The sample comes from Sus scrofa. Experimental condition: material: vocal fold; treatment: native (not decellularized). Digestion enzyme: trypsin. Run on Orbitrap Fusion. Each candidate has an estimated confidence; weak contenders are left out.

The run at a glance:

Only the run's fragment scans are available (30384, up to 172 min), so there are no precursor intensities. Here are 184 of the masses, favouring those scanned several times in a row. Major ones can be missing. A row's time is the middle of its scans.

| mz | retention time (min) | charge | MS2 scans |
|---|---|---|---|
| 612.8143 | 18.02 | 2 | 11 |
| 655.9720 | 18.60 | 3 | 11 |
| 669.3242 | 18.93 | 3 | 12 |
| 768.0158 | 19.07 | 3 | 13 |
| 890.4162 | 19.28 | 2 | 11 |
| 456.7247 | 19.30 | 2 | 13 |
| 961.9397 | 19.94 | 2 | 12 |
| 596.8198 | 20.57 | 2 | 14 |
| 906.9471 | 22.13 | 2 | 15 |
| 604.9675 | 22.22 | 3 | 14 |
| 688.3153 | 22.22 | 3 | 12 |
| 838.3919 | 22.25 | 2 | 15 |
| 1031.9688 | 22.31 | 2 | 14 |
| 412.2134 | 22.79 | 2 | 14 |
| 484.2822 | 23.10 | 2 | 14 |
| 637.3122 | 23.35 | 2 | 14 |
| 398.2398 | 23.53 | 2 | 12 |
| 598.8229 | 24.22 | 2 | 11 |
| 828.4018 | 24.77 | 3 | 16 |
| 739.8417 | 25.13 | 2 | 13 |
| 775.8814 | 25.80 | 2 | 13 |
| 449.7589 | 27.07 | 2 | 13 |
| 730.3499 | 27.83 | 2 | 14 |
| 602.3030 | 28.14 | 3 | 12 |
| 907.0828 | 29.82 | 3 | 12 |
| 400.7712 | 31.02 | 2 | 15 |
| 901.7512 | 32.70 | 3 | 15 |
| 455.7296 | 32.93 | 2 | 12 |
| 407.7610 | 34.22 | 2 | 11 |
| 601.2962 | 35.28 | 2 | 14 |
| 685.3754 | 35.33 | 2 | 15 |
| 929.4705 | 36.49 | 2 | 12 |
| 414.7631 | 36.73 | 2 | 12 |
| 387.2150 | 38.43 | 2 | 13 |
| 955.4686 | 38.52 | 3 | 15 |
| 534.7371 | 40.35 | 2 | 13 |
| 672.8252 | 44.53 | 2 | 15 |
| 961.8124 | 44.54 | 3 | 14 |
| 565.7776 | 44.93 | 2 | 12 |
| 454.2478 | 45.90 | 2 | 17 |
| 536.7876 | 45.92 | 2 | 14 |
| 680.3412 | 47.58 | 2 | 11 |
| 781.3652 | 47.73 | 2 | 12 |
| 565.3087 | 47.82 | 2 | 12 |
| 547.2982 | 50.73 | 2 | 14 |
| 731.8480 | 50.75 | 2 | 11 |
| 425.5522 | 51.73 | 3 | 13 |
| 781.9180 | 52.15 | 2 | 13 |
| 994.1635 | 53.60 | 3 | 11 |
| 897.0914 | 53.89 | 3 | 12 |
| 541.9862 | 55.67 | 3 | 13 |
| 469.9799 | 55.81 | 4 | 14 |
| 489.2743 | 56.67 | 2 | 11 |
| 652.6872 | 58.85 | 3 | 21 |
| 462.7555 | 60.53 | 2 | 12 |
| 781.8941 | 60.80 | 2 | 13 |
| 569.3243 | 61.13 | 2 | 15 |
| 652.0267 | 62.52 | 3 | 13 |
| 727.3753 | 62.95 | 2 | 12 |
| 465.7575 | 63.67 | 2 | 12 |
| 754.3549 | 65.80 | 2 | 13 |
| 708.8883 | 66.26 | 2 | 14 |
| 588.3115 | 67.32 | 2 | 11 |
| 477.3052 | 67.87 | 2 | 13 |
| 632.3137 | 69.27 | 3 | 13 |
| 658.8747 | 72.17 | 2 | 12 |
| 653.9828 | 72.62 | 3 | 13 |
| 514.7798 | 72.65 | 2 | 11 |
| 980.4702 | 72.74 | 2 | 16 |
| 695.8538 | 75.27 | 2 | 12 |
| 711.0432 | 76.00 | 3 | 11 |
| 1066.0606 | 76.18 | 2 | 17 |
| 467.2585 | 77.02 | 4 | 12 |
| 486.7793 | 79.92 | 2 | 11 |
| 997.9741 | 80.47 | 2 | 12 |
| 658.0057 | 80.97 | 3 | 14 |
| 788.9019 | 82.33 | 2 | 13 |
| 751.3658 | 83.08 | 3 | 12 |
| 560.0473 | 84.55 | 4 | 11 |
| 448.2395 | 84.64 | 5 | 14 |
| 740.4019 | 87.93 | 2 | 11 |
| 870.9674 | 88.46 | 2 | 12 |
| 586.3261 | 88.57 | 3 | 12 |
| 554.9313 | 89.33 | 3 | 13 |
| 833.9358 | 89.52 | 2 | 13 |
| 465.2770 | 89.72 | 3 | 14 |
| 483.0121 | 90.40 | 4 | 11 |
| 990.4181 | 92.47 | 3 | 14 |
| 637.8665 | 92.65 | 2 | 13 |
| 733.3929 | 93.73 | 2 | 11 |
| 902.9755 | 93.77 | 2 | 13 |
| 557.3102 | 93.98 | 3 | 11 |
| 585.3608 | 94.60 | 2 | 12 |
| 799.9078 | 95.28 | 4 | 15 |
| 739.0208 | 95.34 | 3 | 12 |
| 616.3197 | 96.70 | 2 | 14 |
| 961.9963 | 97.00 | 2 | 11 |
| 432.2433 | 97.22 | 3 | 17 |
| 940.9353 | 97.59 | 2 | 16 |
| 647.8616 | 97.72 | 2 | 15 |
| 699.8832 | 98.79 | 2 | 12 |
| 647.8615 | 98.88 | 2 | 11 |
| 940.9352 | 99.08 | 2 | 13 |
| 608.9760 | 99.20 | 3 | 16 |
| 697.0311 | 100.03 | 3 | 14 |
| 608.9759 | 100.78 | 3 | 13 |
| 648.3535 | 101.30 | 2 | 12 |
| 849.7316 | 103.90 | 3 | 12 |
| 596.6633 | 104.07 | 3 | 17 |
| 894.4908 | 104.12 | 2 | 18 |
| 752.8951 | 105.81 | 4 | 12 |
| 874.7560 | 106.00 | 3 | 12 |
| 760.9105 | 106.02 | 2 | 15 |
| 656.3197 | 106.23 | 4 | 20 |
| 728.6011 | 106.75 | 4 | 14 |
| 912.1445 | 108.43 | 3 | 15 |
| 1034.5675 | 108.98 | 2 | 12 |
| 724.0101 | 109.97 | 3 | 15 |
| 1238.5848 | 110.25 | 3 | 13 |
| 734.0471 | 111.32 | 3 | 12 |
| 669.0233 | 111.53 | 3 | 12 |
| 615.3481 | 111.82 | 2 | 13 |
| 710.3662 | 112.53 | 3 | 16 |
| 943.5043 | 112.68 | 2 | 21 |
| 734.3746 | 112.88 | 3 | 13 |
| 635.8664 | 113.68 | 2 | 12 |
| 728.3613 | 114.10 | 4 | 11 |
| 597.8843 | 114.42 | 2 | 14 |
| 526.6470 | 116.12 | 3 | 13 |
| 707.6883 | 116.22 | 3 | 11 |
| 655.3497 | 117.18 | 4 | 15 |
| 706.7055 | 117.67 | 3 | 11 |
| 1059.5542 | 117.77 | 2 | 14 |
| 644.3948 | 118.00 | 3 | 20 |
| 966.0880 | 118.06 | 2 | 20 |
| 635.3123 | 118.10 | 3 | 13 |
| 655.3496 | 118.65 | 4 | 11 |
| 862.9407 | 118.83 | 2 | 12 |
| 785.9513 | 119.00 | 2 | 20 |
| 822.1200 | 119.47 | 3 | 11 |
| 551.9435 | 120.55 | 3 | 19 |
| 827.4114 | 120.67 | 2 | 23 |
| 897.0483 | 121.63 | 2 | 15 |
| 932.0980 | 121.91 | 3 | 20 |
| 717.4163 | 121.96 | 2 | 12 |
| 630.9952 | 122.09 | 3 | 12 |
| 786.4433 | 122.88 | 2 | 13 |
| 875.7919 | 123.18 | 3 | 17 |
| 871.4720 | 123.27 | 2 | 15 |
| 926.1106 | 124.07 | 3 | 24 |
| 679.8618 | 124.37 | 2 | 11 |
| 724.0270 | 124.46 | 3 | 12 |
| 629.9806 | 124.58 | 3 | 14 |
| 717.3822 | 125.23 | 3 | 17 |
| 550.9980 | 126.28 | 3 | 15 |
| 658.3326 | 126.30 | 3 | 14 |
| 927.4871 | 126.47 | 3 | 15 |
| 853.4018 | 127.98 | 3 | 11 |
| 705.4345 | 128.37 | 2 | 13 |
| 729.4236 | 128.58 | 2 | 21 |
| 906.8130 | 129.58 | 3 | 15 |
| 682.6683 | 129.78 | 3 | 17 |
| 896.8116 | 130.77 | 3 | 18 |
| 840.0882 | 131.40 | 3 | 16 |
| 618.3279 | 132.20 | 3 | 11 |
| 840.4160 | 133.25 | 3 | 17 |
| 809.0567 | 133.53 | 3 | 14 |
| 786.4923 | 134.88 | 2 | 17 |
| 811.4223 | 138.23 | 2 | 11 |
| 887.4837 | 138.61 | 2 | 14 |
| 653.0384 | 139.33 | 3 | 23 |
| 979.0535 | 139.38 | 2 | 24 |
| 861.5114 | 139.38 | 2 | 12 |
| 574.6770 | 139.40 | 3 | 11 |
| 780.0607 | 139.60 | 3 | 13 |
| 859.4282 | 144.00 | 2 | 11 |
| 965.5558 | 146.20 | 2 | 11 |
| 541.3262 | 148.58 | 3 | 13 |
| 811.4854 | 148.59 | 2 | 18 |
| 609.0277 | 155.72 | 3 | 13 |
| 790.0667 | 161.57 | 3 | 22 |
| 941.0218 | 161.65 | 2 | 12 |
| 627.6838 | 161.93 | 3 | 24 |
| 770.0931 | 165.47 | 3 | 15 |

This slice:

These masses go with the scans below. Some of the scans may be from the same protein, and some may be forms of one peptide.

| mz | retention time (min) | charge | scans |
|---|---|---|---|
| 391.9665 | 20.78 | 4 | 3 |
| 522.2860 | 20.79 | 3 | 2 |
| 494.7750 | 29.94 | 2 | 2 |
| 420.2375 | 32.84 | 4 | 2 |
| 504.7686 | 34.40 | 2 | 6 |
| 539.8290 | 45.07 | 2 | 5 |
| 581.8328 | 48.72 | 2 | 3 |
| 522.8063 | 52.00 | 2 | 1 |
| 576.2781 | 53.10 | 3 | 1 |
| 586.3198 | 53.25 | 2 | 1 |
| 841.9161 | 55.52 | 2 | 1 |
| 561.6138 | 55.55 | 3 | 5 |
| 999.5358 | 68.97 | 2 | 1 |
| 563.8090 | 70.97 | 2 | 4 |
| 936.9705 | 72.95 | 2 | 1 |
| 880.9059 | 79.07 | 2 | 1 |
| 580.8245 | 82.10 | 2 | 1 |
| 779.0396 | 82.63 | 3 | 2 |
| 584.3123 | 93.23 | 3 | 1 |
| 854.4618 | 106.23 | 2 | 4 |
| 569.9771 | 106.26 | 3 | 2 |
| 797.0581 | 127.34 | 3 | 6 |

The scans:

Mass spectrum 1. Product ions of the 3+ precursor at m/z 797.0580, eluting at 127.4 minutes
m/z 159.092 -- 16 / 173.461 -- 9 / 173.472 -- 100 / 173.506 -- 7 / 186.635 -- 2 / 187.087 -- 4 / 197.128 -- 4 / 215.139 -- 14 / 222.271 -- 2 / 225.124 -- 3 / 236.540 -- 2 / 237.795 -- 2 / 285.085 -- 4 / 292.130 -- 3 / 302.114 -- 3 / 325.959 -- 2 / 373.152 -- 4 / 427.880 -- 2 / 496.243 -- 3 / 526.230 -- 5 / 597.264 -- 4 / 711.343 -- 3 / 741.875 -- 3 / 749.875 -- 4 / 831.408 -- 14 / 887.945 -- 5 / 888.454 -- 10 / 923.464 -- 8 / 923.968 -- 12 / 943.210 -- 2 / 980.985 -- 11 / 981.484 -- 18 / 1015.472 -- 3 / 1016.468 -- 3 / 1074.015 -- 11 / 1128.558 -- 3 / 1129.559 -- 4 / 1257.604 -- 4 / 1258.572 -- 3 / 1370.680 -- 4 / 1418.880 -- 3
Identified fragments: 496.24 -> y4; 1015.47 -> y8; 1128.56 -> y9 +I; 1257.60 -> y10 +E; 1370.68 -> y11 +L; 749.88 -> y12^2 +Q; 831.41 -> y13^2 +Y; 887.95 -> y14^2 +L; 923.46 -> y15^2 +A; 980.99 -> y16^2 +D; 1074.02 -> y17^2 +W; 225.12 -> b2-18; 526.23 -> b4-18; 597.26 -> b5-18; 215.14 -> a2; 373.15 -> internal WDA; 159.09 -> immonium W; 888.45 -> y14^2 iso1; 923.97 -> y15^2 iso1; 981.48 -> y16^2 iso1; 1016.47 -> y8 iso1
Possible peptides:
1. ELWDALYQLEIDKFEYGEK	high

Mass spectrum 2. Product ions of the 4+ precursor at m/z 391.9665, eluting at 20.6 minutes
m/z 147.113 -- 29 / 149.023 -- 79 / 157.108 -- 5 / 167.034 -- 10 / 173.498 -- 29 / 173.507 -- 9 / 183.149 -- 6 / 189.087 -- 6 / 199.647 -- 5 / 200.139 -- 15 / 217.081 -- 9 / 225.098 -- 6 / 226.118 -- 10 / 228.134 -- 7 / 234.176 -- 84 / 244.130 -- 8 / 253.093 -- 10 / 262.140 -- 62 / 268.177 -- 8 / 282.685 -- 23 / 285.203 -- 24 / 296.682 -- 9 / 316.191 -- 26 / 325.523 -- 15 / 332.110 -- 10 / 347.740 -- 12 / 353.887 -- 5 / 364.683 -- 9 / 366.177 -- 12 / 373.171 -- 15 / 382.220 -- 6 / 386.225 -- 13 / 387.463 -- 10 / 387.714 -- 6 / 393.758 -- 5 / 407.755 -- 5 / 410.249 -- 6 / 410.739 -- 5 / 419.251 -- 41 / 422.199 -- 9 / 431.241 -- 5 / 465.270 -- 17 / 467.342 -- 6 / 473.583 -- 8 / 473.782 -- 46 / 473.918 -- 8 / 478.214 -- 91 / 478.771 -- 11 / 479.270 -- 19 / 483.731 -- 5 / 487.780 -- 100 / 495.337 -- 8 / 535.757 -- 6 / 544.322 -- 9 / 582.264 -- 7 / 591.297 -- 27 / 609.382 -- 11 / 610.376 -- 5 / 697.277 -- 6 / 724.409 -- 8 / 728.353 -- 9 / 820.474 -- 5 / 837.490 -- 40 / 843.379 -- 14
Identified fragments: 147.11 -> y1 +K; 262.14 -> y2 +D; 478.21 -> y4 +SE; 591.30 -> y5 +L; 728.35 -> y6 +H; 364.68 -> y6^2; 843.38 -> y7 +D; 422.20 -> y7^2; 535.76 -> y9^2 +NI; 285.20 -> b2 +RK; 495.34 -> b4 +PL; 609.38 -> b5 +N; 837.49 -> b7 +ID; 419.25 -> b7^2; 487.78 -> b8^2 +H; 325.52 -> b8^3; 544.32 -> b9^2 +L; 473.58 -> b12^3 +SED; 244.13 -> y2-18; 373.17 -> y3-18; 268.18 -> b2-17; 296.68 -> b5-17^2; 820.47 -> b7-17; 410.25 -> b7-18^2; 410.74 -> b7-17^2; 478.77 -> b8-18^2; 479.27 -> b8-17^2; 467.34 -> a4; 387.46 -> precursor-18^4; 387.71 -> precursor-17^4; 189.09 -> internal SE-28; 200.14 -> internal LN-28; 217.08 -> internal SE; 225.10 -> internal DH-28; 228.13 -> internal LN; 253.09 -> internal DH; 332.11 -> internal SED; 366.18 -> internal IDH; 473.92 -> b12^3 iso1
Possible peptides:
1. RKPLNIDHLSEDK	high

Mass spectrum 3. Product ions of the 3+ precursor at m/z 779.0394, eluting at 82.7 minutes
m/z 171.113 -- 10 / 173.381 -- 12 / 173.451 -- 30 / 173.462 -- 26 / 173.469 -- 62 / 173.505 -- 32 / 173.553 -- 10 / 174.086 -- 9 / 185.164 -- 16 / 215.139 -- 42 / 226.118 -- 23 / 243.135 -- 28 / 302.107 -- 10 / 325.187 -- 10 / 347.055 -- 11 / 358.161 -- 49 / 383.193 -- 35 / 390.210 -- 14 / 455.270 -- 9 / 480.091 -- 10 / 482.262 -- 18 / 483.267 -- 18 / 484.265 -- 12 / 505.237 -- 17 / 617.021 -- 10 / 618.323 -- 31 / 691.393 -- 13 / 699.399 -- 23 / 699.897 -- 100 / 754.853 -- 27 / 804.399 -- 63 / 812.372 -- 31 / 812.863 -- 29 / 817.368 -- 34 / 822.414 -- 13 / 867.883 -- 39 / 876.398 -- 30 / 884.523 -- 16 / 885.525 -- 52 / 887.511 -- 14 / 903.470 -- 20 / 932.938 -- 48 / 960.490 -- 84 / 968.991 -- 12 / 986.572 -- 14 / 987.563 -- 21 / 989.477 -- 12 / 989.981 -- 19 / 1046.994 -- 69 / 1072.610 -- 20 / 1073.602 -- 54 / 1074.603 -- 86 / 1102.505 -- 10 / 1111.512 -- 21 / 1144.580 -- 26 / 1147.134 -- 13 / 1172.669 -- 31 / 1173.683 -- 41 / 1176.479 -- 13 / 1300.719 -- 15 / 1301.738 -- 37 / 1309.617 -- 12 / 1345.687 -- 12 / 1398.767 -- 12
Identified fragments: 822.41 -> y6; 1309.62 -> y10; 754.85 -> y12^2 +AQ; 812.37 -> y13^2 +D; 876.40 -> y14^2 +Q; 932.94 -> y15^2 +L; 989.48 -> y16^2 +L; 1046.99 -> y17^2 +D; 1111.51 -> y18^2 +E; 243.14 -> b2 +LE; 358.16 -> b3 +D; 804.40 -> y6-18; 867.88 -> y14-17^2; 1102.51 -> y18-18^2; 812.86 -> b14-17^2; 215.14 -> a2; 989.98 -> y16^2 iso1
Possible peptides:
1. LEDLLQDAQDEKDQLNEYR	high

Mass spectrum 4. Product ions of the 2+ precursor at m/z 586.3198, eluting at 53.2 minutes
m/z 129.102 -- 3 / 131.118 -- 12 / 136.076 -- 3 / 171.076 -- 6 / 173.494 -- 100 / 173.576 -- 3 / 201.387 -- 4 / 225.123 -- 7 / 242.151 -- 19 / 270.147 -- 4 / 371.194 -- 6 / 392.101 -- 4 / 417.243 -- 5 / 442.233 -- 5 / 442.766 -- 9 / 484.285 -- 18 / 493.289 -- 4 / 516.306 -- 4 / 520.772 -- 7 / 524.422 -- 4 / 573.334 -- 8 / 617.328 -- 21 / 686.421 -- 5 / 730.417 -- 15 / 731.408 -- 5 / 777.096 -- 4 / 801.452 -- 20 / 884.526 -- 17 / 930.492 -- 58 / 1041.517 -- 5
Identified fragments: 417.24 -> y3 +LER; 617.33 -> y5 +AE; 730.42 -> y6 +I; 801.45 -> y7 +A; 930.49 -> y8 +E; 242.15 -> b2 +LQ; 371.19 -> b3 +E; 442.23 -> b4 +A; 1041.52 -> y9-17; 520.77 -> y9-18^2; 225.12 -> b2-17
Possible peptides:
1. LQEAIAELER	high

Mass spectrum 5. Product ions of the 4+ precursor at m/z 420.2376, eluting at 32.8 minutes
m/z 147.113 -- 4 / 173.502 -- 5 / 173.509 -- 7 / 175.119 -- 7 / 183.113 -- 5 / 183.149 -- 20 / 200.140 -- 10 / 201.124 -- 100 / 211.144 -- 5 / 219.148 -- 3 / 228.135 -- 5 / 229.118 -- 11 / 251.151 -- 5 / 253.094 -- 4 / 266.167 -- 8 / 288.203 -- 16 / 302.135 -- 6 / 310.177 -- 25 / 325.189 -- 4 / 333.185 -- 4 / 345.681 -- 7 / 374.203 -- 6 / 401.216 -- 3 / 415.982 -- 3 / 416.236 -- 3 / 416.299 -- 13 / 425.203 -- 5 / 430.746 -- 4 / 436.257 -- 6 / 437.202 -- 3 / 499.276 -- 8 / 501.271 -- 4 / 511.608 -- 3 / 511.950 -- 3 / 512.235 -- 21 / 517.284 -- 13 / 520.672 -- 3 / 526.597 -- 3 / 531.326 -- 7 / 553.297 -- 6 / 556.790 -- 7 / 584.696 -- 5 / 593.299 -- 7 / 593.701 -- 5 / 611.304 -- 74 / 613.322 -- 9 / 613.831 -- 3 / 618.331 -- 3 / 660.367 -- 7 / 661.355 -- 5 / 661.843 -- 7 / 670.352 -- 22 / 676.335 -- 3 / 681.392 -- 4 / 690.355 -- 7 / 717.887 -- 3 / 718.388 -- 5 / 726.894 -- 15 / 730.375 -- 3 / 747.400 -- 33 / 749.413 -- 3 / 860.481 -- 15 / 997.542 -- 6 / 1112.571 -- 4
Identified fragments: 175.12 -> y1 +R; 288.20 -> y2 +L; 416.30 -> y3 +K; 531.33 -> y4 +D; 266.17 -> y4^2; 660.37 -> y5 +E; 747.40 -> y6 +S; 374.20 -> y6^2; 860.48 -> y7 +L; 430.75 -> y7^2; 997.54 -> y8 +H; 499.28 -> y8^2; 333.19 -> y8^3; 1112.57 -> y9 +D; 556.79 -> y9^2; 670.35 -> y11^2 +NI; 726.89 -> y12^2 +L; 517.28 -> y13^3 +P; 681.39 -> b6; 200.14 -> y3-17^2; 730.38 -> y6-17; 661.84 -> y11-17^2; 717.89 -> y12-18^2; 718.39 -> y12-17^2; 436.26 -> b4-17; 401.22 -> b7-17^2; 501.27 -> b9-17^2; 415.98 -> precursor-17^4; 183.11 -> internal LS-18; 183.15 -> internal PL-28; 201.12 -> internal LS; 211.14 -> internal PL; 228.14 -> internal LN; 229.12 -> internal ID; 251.15 -> internal HL; 253.09 -> internal DH; 325.19 -> internal PLN; 553.30 -> internal PLNID; 690.36 -> internal PLNIDH; 416.24 -> precursor-17^4 iso1
Possible peptides:
1. KPLNIDHLSEDKLR	high

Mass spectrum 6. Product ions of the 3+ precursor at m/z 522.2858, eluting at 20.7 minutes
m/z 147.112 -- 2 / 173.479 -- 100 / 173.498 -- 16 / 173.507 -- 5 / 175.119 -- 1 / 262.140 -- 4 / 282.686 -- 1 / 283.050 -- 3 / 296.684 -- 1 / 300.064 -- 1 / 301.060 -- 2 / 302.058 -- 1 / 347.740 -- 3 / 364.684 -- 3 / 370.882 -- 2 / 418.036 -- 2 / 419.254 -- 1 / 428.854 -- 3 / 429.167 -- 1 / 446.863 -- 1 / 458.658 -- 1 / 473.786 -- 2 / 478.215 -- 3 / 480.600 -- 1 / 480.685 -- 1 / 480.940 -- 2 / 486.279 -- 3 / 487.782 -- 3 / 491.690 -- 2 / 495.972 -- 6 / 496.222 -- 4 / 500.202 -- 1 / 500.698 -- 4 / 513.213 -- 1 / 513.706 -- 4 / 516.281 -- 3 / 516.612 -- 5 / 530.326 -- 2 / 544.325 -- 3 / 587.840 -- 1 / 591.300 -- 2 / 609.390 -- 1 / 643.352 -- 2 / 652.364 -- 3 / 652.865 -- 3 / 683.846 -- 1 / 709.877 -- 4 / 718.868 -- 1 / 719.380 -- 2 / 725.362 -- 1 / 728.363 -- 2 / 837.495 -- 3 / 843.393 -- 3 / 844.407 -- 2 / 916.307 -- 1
The same neutral mass as scan 2, in a different charge state and at about the same time. Shared peaks include that scan's b9^2, y1, y2, y4, y5, y6, y6^2 and y7.
Identified fragments: 147.11 -> y1 +K; 262.14 -> y2 +D; 478.22 -> y4 +SE; 591.30 -> y5 +L; 728.36 -> y6 +H; 364.68 -> y6^2; 843.39 -> y7 +D; 609.39 -> b5; 837.50 -> b7 +ID; 419.25 -> b7^2; 487.78 -> b8^2 +H; 544.33 -> b9^2 +L; 587.84 -> b10^2 +S; 652.36 -> b11^2 +E; 709.88 -> b12^2 +D; 296.68 -> b5-17^2; 643.35 -> b11-18^2; 516.28 -> precursor-18^3; 516.61 -> precursor-17^3; 652.87 -> b11^2 iso1
Possible peptides:
1. RKPLNIDHLSEDK	high

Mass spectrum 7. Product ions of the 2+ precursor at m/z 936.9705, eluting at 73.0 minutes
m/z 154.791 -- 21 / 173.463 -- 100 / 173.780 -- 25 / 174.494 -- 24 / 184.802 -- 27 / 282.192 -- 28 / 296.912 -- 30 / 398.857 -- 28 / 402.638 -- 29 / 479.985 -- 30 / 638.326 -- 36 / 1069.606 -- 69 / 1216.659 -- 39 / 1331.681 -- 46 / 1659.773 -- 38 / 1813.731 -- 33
Identified fragments: 1069.61 -> y10; 1216.66 -> y11 +F; 1331.68 -> y12 +D
Possible peptides:
1. VGAEGQDFPVQVEEVAAK	low

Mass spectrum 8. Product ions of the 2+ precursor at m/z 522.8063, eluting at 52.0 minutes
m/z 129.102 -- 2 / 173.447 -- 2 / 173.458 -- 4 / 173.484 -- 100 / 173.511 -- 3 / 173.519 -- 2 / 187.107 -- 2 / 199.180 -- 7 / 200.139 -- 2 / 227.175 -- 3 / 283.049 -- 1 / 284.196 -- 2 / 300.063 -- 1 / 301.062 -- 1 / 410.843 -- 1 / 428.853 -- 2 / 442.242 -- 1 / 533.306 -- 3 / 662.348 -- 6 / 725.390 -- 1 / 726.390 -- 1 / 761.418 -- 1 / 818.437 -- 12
Identified fragments: 533.31 -> y5; 662.35 -> y6 +E; 761.42 -> y7 +V; 818.44 -> y8 +G; 227.18 -> b2 +LL; 284.20 -> b3 +G; 199.18 -> a2
Possible peptides:
1. LLGVEGSTLR	fairly high

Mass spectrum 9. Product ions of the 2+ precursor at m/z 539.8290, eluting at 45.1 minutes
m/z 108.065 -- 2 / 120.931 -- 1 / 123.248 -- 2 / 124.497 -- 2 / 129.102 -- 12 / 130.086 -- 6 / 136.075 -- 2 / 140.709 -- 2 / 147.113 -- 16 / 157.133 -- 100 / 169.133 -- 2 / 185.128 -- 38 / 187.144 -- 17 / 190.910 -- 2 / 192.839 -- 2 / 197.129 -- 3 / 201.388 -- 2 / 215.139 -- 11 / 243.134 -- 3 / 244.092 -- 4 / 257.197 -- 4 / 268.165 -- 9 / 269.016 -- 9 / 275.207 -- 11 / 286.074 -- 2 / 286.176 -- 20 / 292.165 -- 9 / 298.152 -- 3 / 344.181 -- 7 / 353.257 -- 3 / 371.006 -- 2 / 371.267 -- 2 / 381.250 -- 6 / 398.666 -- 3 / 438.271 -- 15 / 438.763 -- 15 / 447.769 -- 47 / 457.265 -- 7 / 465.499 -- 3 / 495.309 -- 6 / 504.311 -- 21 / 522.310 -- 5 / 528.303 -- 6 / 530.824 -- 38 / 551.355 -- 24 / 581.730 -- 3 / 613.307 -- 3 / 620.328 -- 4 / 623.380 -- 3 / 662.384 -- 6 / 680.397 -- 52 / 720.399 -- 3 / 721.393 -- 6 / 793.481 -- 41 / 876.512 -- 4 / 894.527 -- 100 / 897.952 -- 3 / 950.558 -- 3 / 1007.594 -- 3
Identified fragments: 147.11 -> y1 +K; 275.21 -> y2 +K; 438.27 -> y3 +Y; 551.36 -> y4 +I; 680.40 -> y5 +E; 793.48 -> y6 +L; 894.53 -> y7 +T; 447.77 -> y7^2; 504.31 -> y8^2 +L; 185.13 -> b2 +AL; 286.18 -> b3 +T; 528.30 -> b5 +LE; 129.10 -> y1-18; 130.09 -> y1-17; 257.20 -> y2-18; 662.38 -> y5-18; 876.51 -> y7-18; 438.76 -> y7-18^2; 495.31 -> y8-18^2; 268.17 -> b3-18; 381.25 -> b4-18; 623.38 -> b6-18; 157.13 -> a2; 530.82 -> precursor-18^2; 187.14 -> internal LT-28; 197.13 -> internal LT-18; 215.14 -> internal LT; 243.13 -> internal LE; 292.17 -> internal YK; 344.18 -> internal TLE; 457.27 -> internal LTLE; 136.08 -> immonium Y
Possible peptides:
1. ALTLEIYKK	high

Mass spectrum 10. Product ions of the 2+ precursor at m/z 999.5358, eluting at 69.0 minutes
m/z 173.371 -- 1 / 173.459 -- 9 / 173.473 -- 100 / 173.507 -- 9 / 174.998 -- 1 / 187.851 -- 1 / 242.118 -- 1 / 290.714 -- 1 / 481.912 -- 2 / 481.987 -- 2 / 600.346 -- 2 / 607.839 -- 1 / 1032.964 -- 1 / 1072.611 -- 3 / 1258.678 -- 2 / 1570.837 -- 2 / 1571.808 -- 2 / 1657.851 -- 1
Identified fragments: 600.35 -> y5; 1072.61 -> y9; 1258.68 -> y11 +GE; 1657.85 -> y16
Possible peptides:
1. VAAVSPAGSGEPVYLPQTVR	fairly high

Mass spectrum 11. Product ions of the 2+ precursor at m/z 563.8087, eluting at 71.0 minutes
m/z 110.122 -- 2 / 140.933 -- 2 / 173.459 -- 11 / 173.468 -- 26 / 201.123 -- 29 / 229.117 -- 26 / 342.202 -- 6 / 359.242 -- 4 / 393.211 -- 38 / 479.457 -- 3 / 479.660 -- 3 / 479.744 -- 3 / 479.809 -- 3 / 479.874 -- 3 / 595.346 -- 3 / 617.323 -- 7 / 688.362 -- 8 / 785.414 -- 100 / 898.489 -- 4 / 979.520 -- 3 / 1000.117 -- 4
Identified fragments: 359.24 -> y3 +ALR; 617.32 -> y5 +EE; 688.36 -> y6 +A; 785.41 -> y7 +P; 393.21 -> y7^2; 898.49 -> y8 +I; 229.12 -> b2 +DL; 342.20 -> b3 +I; 201.12 -> a2
Possible peptides:
1. DLIPAEEALR	high

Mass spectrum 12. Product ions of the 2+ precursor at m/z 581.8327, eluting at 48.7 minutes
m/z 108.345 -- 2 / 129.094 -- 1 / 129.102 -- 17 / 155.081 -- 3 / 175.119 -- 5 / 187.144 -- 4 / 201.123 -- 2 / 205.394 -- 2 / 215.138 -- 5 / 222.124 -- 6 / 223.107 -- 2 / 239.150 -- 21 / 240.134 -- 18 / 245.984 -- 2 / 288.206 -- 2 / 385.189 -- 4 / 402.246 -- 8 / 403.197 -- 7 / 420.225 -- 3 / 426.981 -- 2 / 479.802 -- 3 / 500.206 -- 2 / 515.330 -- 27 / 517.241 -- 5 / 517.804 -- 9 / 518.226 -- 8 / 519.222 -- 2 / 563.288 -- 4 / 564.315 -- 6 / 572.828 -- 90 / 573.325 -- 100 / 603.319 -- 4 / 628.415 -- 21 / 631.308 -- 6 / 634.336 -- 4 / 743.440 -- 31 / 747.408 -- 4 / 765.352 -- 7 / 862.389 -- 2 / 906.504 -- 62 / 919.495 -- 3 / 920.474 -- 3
Identified fragments: 175.12 -> y1 +R; 288.21 -> y2 +L; 402.25 -> y3 +N; 515.33 -> y4 +I; 628.42 -> y5 +I; 743.44 -> y6 +D; 906.50 -> y7 +Y; 517.80 -> y8^2 +K; 420.23 -> b3 +QKY; 239.15 -> b2-18; 240.13 -> b2-17; 403.20 -> b3-17; 517.24 -> b4-18; 518.23 -> b4-17; 631.31 -> b5-17; 572.83 -> precursor-18^2; 573.33 -> precursor-17^2
Possible peptides:
1. QKYDIINLR	high

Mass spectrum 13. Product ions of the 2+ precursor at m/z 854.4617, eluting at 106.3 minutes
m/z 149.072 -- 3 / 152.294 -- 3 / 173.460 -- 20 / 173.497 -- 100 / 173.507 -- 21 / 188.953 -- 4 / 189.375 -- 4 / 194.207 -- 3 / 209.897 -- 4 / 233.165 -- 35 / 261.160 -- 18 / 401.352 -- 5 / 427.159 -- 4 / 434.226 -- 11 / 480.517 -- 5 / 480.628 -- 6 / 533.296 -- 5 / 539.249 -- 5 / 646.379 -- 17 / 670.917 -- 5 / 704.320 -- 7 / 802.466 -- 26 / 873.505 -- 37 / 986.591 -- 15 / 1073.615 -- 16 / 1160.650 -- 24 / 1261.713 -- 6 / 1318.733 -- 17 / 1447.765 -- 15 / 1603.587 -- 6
Identified fragments: 434.23 -> y4; 533.30 -> y5 +V; 646.38 -> y6 +L; 802.47 -> y8 +GV; 873.51 -> y9 +A; 986.59 -> y10 +I; 1073.62 -> y11 +S; 1160.65 -> y12 +S; 1261.71 -> y13 +T; 1318.73 -> y14 +G; 1447.77 -> y15 +E; 261.16 -> b2 +FL; 704.32 -> b7-18; 233.17 -> a2
Possible peptides:
1. FLEGTSSIAGVLVDATK	high

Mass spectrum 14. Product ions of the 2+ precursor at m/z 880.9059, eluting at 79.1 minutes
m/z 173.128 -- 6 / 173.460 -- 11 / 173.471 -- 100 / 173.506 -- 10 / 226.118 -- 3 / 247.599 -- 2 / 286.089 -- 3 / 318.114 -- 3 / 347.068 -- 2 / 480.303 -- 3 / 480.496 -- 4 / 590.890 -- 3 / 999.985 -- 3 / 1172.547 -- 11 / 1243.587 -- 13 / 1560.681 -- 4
Identified fragments: 1172.55 -> y10; 1243.59 -> y11 +A; 1560.68 -> y14 +GC[Carboxymethyl]V; 173.13 -> a2
Possible peptides:
1. TVGC[Carboxymethyl]VAGDEESYVVFK	low

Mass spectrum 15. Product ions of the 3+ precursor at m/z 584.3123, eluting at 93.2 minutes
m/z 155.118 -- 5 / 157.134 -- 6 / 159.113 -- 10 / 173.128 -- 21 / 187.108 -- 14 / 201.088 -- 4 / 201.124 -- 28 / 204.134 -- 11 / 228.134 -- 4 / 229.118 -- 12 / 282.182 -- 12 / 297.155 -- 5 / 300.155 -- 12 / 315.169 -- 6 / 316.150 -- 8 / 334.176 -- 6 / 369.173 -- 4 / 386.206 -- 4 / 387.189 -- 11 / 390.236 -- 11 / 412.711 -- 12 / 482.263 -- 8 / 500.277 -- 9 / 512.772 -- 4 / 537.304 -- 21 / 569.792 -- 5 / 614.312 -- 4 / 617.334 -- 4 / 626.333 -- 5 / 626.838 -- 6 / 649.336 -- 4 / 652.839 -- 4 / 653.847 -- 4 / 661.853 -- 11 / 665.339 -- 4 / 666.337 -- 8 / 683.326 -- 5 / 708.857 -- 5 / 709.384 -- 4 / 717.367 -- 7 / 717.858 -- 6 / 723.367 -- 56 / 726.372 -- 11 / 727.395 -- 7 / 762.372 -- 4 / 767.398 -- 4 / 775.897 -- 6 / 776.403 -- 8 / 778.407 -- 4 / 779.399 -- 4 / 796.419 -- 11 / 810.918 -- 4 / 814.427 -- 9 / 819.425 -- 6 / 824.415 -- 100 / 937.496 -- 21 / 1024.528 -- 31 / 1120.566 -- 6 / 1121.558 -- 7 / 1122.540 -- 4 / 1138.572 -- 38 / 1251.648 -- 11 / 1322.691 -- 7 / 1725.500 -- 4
Identified fragments: 204.13 -> y2 +GK; 390.24 -> y3 +K[Carboxymethyl]; 537.30 -> y4 +F; 666.34 -> y5 +E; 723.37 -> y6 +G; 824.42 -> y7 +T; 412.71 -> y7^2; 937.50 -> y8 +L; 1024.53 -> y9 +S; 512.77 -> y9^2; 1138.57 -> y10 +N; 569.79 -> y10^2; 1251.65 -> y11 +L; 626.33 -> y11^2; 1322.69 -> y12 +A; 661.85 -> y12^2; 726.37 -> y13^2 +E; 775.90 -> y14^2 +V; 819.43 -> y15^2 +S; 201.12 -> b2 +LS; 500.28 -> b5 +VEA; 727.40 -> b7 +LN; 814.43 -> b8 +S; 187.11 -> y2-17; 1120.57 -> y10-18; 1121.56 -> y10-17; 617.33 -> y11-18^2; 652.84 -> y12-18^2; 717.37 -> y13-18^2; 717.86 -> y13-17^2; 767.40 -> y14-17^2; 810.92 -> y15-17^2; 282.18 -> b3-18; 482.26 -> b5-18; 709.38 -> b7-18; 796.42 -> b8-18; 173.13 -> a2; 201.09 -> internal EA; 228.13 -> internal LN; 229.12 -> internal VE; 297.16 -> internal LNS-18; 300.16 -> internal VEA; 315.17 -> internal LNS; 316.15 -> internal SVE; 334.18 -> internal FK[Carboxymethyl]; 386.21 -> internal ALNS; 387.19 -> internal SVEA; 626.84 -> y11^2 iso1; 776.40 -> y14^2 iso1
Possible peptides:
1. LSVEALNSLTGEFK[Carboxymethyl]GK	medium

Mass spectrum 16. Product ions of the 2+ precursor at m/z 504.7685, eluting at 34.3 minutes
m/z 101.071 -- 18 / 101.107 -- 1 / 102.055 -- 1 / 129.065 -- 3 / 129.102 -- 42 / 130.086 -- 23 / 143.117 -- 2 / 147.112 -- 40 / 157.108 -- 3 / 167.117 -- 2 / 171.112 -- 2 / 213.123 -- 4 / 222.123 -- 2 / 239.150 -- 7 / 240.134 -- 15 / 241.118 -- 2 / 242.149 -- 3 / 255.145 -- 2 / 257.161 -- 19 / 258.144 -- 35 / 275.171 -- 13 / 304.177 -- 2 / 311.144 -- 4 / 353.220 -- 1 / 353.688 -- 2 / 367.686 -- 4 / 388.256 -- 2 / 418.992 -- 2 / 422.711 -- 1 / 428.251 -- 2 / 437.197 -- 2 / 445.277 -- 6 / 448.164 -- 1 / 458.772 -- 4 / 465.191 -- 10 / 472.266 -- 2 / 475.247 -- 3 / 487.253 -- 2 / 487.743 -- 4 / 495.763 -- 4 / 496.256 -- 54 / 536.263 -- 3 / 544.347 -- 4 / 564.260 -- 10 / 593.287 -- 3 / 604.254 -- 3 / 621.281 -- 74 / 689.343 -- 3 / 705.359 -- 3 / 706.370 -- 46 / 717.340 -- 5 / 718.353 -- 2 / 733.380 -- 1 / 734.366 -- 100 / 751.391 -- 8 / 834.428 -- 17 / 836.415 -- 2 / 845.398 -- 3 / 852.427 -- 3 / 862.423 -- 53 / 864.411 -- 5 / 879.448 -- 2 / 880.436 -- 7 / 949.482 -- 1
Identified fragments: 147.11 -> y1 +K; 275.17 -> y2 +Q; 388.26 -> y3 +L; 445.28 -> y4 +G; 544.35 -> y5 +V; 705.36 -> y6 +C[Carboxymethyl]; 852.43 -> y7 +F; 304.18 -> b2 +RF; 465.19 -> b3 +C[Carboxymethyl]; 564.26 -> b4 +V; 621.28 -> b5 +G; 311.14 -> b5^2; 734.37 -> b6 +L; 367.69 -> b6^2; 862.42 -> b7 +Q; 129.10 -> y1-18; 130.09 -> y1-17; 257.16 -> y2-18; 258.14 -> y2-17; 428.25 -> y4-17; 448.16 -> b3-17; 604.25 -> b5-17; 717.34 -> b6-17; 845.40 -> b7-17; 422.71 -> b7-18^2; 437.20 -> a3; 536.26 -> a4; 593.29 -> a5; 706.37 -> a6; 834.43 -> a7; 495.76 -> precursor-18^2; 496.26 -> precursor-17^2; 143.12 -> internal GL-28; 171.11 -> internal GL; 242.15 -> internal LQ; 101.07 -> immonium Q; 101.11 -> immonium K
Possible peptides:
1. RFC[Carboxymethyl]VGLQK	high

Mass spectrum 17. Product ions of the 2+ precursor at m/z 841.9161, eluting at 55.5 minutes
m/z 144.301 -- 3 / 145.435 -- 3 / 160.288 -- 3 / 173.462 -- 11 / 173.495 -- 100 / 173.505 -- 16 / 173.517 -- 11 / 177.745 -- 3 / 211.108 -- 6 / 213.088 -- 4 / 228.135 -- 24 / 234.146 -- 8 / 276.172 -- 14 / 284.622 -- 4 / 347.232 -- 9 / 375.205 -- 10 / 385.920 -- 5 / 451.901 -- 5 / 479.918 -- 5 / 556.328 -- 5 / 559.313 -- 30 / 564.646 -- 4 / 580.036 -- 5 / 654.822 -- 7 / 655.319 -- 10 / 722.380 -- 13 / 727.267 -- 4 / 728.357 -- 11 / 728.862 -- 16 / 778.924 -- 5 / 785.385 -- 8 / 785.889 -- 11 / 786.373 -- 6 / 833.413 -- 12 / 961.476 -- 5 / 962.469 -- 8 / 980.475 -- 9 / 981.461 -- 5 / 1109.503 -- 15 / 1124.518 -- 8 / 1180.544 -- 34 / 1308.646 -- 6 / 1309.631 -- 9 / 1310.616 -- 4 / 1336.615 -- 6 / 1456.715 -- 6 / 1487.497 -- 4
Identified fragments: 234.15 -> y2 +SK; 347.23 -> y3 +L; 559.31 -> y5 +PD; 722.38 -> y6 +Y; 980.48 -> y8 +EE; 1109.50 -> y9 +E; 1180.54 -> y10 +A; 1308.65 -> y11 +K; 654.82 -> y11^2; 728.36 -> y12^2 +F; 785.39 -> y13^2 +N; 228.14 -> b2 +LN; 375.21 -> b3 +F; 961.48 -> b8; 1124.52 -> b9 +Y; 1336.62 -> b11 +PD; 962.47 -> y8-18; 211.11 -> b2-17; 556.33 -> b5-18; 833.41 -> precursor-17^2; 213.09 -> internal PD; 276.17 -> internal FK; 655.32 -> y11^2 iso1; 728.86 -> y12^2 iso1; 785.89 -> y13^2 iso1
Possible peptides:
1. LNFKAEEEYPDLSK	high

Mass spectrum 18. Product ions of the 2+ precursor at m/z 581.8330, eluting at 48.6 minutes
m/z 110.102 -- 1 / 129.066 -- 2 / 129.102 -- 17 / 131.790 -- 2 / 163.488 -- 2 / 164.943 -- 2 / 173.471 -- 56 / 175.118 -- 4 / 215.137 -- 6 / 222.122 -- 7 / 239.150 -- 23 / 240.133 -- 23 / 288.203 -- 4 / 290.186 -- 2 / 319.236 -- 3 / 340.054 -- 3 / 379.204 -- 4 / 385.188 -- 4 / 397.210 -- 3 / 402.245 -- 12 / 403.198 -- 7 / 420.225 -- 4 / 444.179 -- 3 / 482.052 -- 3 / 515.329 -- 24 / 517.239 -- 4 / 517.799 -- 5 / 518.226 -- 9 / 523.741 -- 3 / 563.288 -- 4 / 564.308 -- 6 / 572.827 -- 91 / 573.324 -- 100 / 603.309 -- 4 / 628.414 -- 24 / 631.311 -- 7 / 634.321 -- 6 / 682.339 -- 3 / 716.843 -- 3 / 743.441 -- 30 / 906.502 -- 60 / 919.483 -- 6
Same precursor as scan 12 and at about the same time. Recurring here: that scan's y1, y2, y3, y4, y5, y6, y7 and y8^2.
Identified fragments: 175.12 -> y1 +R; 288.20 -> y2 +L; 402.25 -> y3 +N; 515.33 -> y4 +I; 628.41 -> y5 +I; 743.44 -> y6 +D; 906.50 -> y7 +Y; 517.80 -> y8^2 +K; 420.23 -> b3 +QKY; 239.15 -> b2-18; 240.13 -> b2-17; 403.20 -> b3-17; 517.24 -> b4-18; 518.23 -> b4-17; 631.31 -> b5-17; 572.83 -> precursor-18^2; 573.32 -> precursor-17^2
Possible peptides:
1. QKYDIINLR	high

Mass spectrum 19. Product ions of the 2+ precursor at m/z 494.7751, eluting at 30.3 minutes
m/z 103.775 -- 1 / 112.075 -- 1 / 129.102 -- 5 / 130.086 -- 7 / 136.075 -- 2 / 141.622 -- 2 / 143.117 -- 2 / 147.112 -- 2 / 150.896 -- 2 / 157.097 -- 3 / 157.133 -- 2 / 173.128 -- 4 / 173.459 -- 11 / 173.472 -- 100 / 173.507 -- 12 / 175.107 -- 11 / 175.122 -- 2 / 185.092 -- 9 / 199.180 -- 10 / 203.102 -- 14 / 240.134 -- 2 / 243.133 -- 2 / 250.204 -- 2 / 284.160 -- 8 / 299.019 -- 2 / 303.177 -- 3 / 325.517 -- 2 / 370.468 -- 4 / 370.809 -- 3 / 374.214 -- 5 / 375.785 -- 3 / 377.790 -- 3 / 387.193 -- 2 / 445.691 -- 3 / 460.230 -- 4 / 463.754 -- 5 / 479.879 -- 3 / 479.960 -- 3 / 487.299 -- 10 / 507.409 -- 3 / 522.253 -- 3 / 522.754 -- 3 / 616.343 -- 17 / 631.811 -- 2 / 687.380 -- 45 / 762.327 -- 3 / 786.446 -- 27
Identified fragments: 175.12 -> y1 +R; 303.18 -> y2 +Q; 374.21 -> y3 +A; 487.30 -> y4 +L; 616.34 -> y5 +E; 687.38 -> y6 +A; 786.45 -> y7 +V; 203.10 -> b2 +TT; 185.09 -> b2-18; 284.16 -> b3-18; 175.11 -> a2; 243.13 -> internal EL
Possible peptides:
1. TTVAELAQR	high

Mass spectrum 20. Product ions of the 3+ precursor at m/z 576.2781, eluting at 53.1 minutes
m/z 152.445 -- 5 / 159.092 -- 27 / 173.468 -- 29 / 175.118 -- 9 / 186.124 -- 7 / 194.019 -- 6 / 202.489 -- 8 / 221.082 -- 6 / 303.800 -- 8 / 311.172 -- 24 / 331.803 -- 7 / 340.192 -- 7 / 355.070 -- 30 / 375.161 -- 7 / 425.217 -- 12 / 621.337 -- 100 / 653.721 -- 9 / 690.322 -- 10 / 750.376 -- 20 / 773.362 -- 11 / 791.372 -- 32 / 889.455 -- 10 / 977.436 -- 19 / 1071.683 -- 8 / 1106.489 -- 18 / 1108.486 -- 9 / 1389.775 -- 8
Identified fragments: 175.12 -> y1 +R; 425.22 -> y3 +SY; 621.34 -> y5 +PV; 311.17 -> y5^2; 750.38 -> y6 +E; 690.32 -> b6; 791.37 -> b7 +T; 977.44 -> b8 +W; 1106.49 -> b9 +E; 773.36 -> b7-18; 159.09 -> immonium W
Possible peptides:
1. AYRDPSTWEPVSYR	fairly high

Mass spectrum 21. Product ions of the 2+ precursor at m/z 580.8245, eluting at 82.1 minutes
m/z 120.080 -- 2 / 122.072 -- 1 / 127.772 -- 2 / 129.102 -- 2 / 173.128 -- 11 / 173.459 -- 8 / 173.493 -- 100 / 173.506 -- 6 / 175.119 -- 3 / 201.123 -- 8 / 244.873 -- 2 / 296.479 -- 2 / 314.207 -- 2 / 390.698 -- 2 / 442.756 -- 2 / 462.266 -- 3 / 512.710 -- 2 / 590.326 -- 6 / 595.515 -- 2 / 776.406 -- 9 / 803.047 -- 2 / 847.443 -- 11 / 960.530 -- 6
Identified fragments: 175.12 -> y1 +R; 462.27 -> y4 +SLS; 590.33 -> y5 +Q; 776.41 -> y6 +W; 847.44 -> y7 +A; 960.53 -> y8 +L; 201.12 -> b2 +SL; 314.21 -> b3 +L; 173.13 -> a2
Possible peptides:
1. SLLAWQSLSR	high

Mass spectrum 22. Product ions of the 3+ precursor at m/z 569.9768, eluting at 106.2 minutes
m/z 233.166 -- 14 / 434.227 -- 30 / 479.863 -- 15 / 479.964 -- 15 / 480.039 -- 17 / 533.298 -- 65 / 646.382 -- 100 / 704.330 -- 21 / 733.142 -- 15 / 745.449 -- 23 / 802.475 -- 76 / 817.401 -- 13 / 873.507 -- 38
Same neutral mass as scan 13, at another charge and at about the same time. Recurring here: scan 13's y4, y5, y6, y8 and y9.
Identified fragments: 434.23 -> y4; 533.30 -> y5 +V; 646.38 -> y6 +L; 745.45 -> y7 +V; 802.48 -> y8 +G; 873.51 -> y9 +A; 704.33 -> b7-18; 233.17 -> a2
Possible peptides:
1. FLEGTSSIAGVLVDATK	fairly high

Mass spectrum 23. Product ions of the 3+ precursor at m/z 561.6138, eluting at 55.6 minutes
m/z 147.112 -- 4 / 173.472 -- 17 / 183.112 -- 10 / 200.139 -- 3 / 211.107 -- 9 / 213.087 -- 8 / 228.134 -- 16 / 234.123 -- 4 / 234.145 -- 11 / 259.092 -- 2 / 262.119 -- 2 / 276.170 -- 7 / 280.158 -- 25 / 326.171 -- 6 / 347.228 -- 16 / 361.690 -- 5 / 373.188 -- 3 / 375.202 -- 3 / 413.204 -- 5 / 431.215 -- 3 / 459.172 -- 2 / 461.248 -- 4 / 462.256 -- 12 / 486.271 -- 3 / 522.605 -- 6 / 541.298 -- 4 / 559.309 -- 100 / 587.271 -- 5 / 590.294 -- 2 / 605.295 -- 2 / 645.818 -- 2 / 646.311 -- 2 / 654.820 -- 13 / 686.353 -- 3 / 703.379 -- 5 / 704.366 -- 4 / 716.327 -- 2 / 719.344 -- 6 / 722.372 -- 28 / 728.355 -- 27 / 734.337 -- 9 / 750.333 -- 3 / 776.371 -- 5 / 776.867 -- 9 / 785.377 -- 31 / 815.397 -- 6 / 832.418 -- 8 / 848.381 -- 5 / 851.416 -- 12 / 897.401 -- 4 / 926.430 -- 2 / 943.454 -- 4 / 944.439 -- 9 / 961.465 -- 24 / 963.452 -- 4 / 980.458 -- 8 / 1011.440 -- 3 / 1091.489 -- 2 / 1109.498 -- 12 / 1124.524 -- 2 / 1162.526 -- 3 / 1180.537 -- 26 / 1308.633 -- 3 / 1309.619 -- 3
The same neutral mass as scan 17, at another charge and at about the same time. Shared peaks include scan 17's y6, y8, y9, y10, y11, y11^2, y12^2 and y13^2.
Identified fragments: 147.11 -> y1 +K; 234.15 -> y2 +S; 347.23 -> y3 +L; 462.26 -> y4 +D; 559.31 -> y5 +P; 280.16 -> y5^2; 722.37 -> y6 +Y; 361.69 -> y6^2; 851.42 -> y7 +E; 980.46 -> y8 +E; 1109.50 -> y9 +E; 1180.54 -> y10 +A; 1308.63 -> y11 +K; 654.82 -> y11^2; 728.36 -> y12^2 +F; 785.38 -> y13^2 +N; 228.13 -> b2 +LN; 375.20 -> b3 +F; 703.38 -> b6 +KAE; 832.42 -> b7 +E; 961.47 -> b8 +E; 1124.52 -> b9 +Y; 541.30 -> y5-18; 704.37 -> y6-18; 1091.49 -> y9-18; 1162.53 -> y10-18; 645.82 -> y11-18^2; 646.31 -> y11-17^2; 719.34 -> y12-18^2; 776.37 -> y13-18^2; 776.87 -> y13-17^2; 211.11 -> b2-17; 486.27 -> b4-17; 686.35 -> b6-17; 815.40 -> b7-17; 943.45 -> b8-18; 944.44 -> b8-17; 200.14 -> a2; 213.09 -> internal PD; 234.12 -> internal NF-28; 259.09 -> internal EE; 262.12 -> internal NF; 276.17 -> internal FK; 326.17 -> internal PDL; 413.20 -> internal PDLS; 459.17 -> internal AEEE; 461.25 -> internal NFKA
Possible peptides:
1. LNFKAEEEYPDLSK	high

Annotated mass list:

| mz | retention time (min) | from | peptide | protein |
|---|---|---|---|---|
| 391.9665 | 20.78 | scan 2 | RKPLNIDHLSEDK | TNNT3 |
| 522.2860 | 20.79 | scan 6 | RKPLNIDHLSEDK | TNNT3 |
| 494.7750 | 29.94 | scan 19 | TTVAELAQR | Plectin (A0A480IPA8) |
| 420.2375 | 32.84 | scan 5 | KPLNIDHLSEDKLR | TNNT3 |
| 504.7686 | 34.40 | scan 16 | RFC[Carboxymethyl]VGLQK | CKM |
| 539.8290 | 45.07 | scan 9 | ALTLEIYKK | CKM |
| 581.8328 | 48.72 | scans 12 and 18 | QKYDIINLR | TNNT3 |
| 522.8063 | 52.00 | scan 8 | LLGVEGSTLR | MYO1C |
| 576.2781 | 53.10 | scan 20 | AYRDPSTWEPVSYR | Plectin (A0A480IPA8) |
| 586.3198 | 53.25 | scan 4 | LQEAIAELER | Plectin (A0A480IPA8) |
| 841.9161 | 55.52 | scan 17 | LNFKAEEEYPDLSK | CKM |
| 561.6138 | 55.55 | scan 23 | LNFKAEEEYPDLSK | CKM |
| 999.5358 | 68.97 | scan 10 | VAAVSPAGSGEPVYLPQTVR | non-specific serine/threonine protein kinase (A0A8D1NFF7) |
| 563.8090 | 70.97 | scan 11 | DLIPAEEALR | Plectin (A0A480IPA8) |
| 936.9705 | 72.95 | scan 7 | VGAEGQDFPVQVEEVAAK (uncertain) | non-specific serine/threonine protein kinase (A0A8D1NFF7), if the peptide is right |
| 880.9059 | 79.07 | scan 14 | TVGC[Carboxymethyl]VAGDEESYVVFK (uncertain) | CKM, if the peptide is right |
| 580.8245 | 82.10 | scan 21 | SLLAWQSLSR | Plectin (A0A480IPA8) |
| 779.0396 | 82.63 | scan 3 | LEDLLQDAQDEKDQLNEYR | Plectin (A0A480IPA8) |
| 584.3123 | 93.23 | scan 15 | LSVEALNSLTGEFK[Carboxymethyl]GK (uncertain) | CKM, if the peptide is right |
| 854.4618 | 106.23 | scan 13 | FLEGTSSIAGVLVDATK | Plectin (A0A480IPA8) |
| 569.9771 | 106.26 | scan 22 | FLEGTSSIAGVLVDATK | Plectin (A0A480IPA8) |
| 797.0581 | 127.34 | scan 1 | ELWDALYQLEIDKFEYGEK | TNNT3 |

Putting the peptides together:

- Scans 1, 2, 5, 6, 12 and 18: 4 peptides of Troponin T, fast skeletal muscle (TNNT3, Q75NG9). These scans cover residues 196-210, 215-233 and 237-245 of its 271 residues.
- Scans 3, 4, 11, 13, 19, 20, 21 and 22: 7 peptides of Plectin (A0A480IPA8). These scans cover residues 744-762, 876-885, 2432-2441, 2661-2669, 3164-3177, 3773-3782 and 3912-3928 of its 4531 residues.
- Scans 9, 16, 17 and 23: 3 peptides of Creatine kinase M-type (CKM, Q5XLD3). These scans cover residues 12-25, 33-41 and 252-259 of its 381 residues. Scans 14 and 15 may belong here too.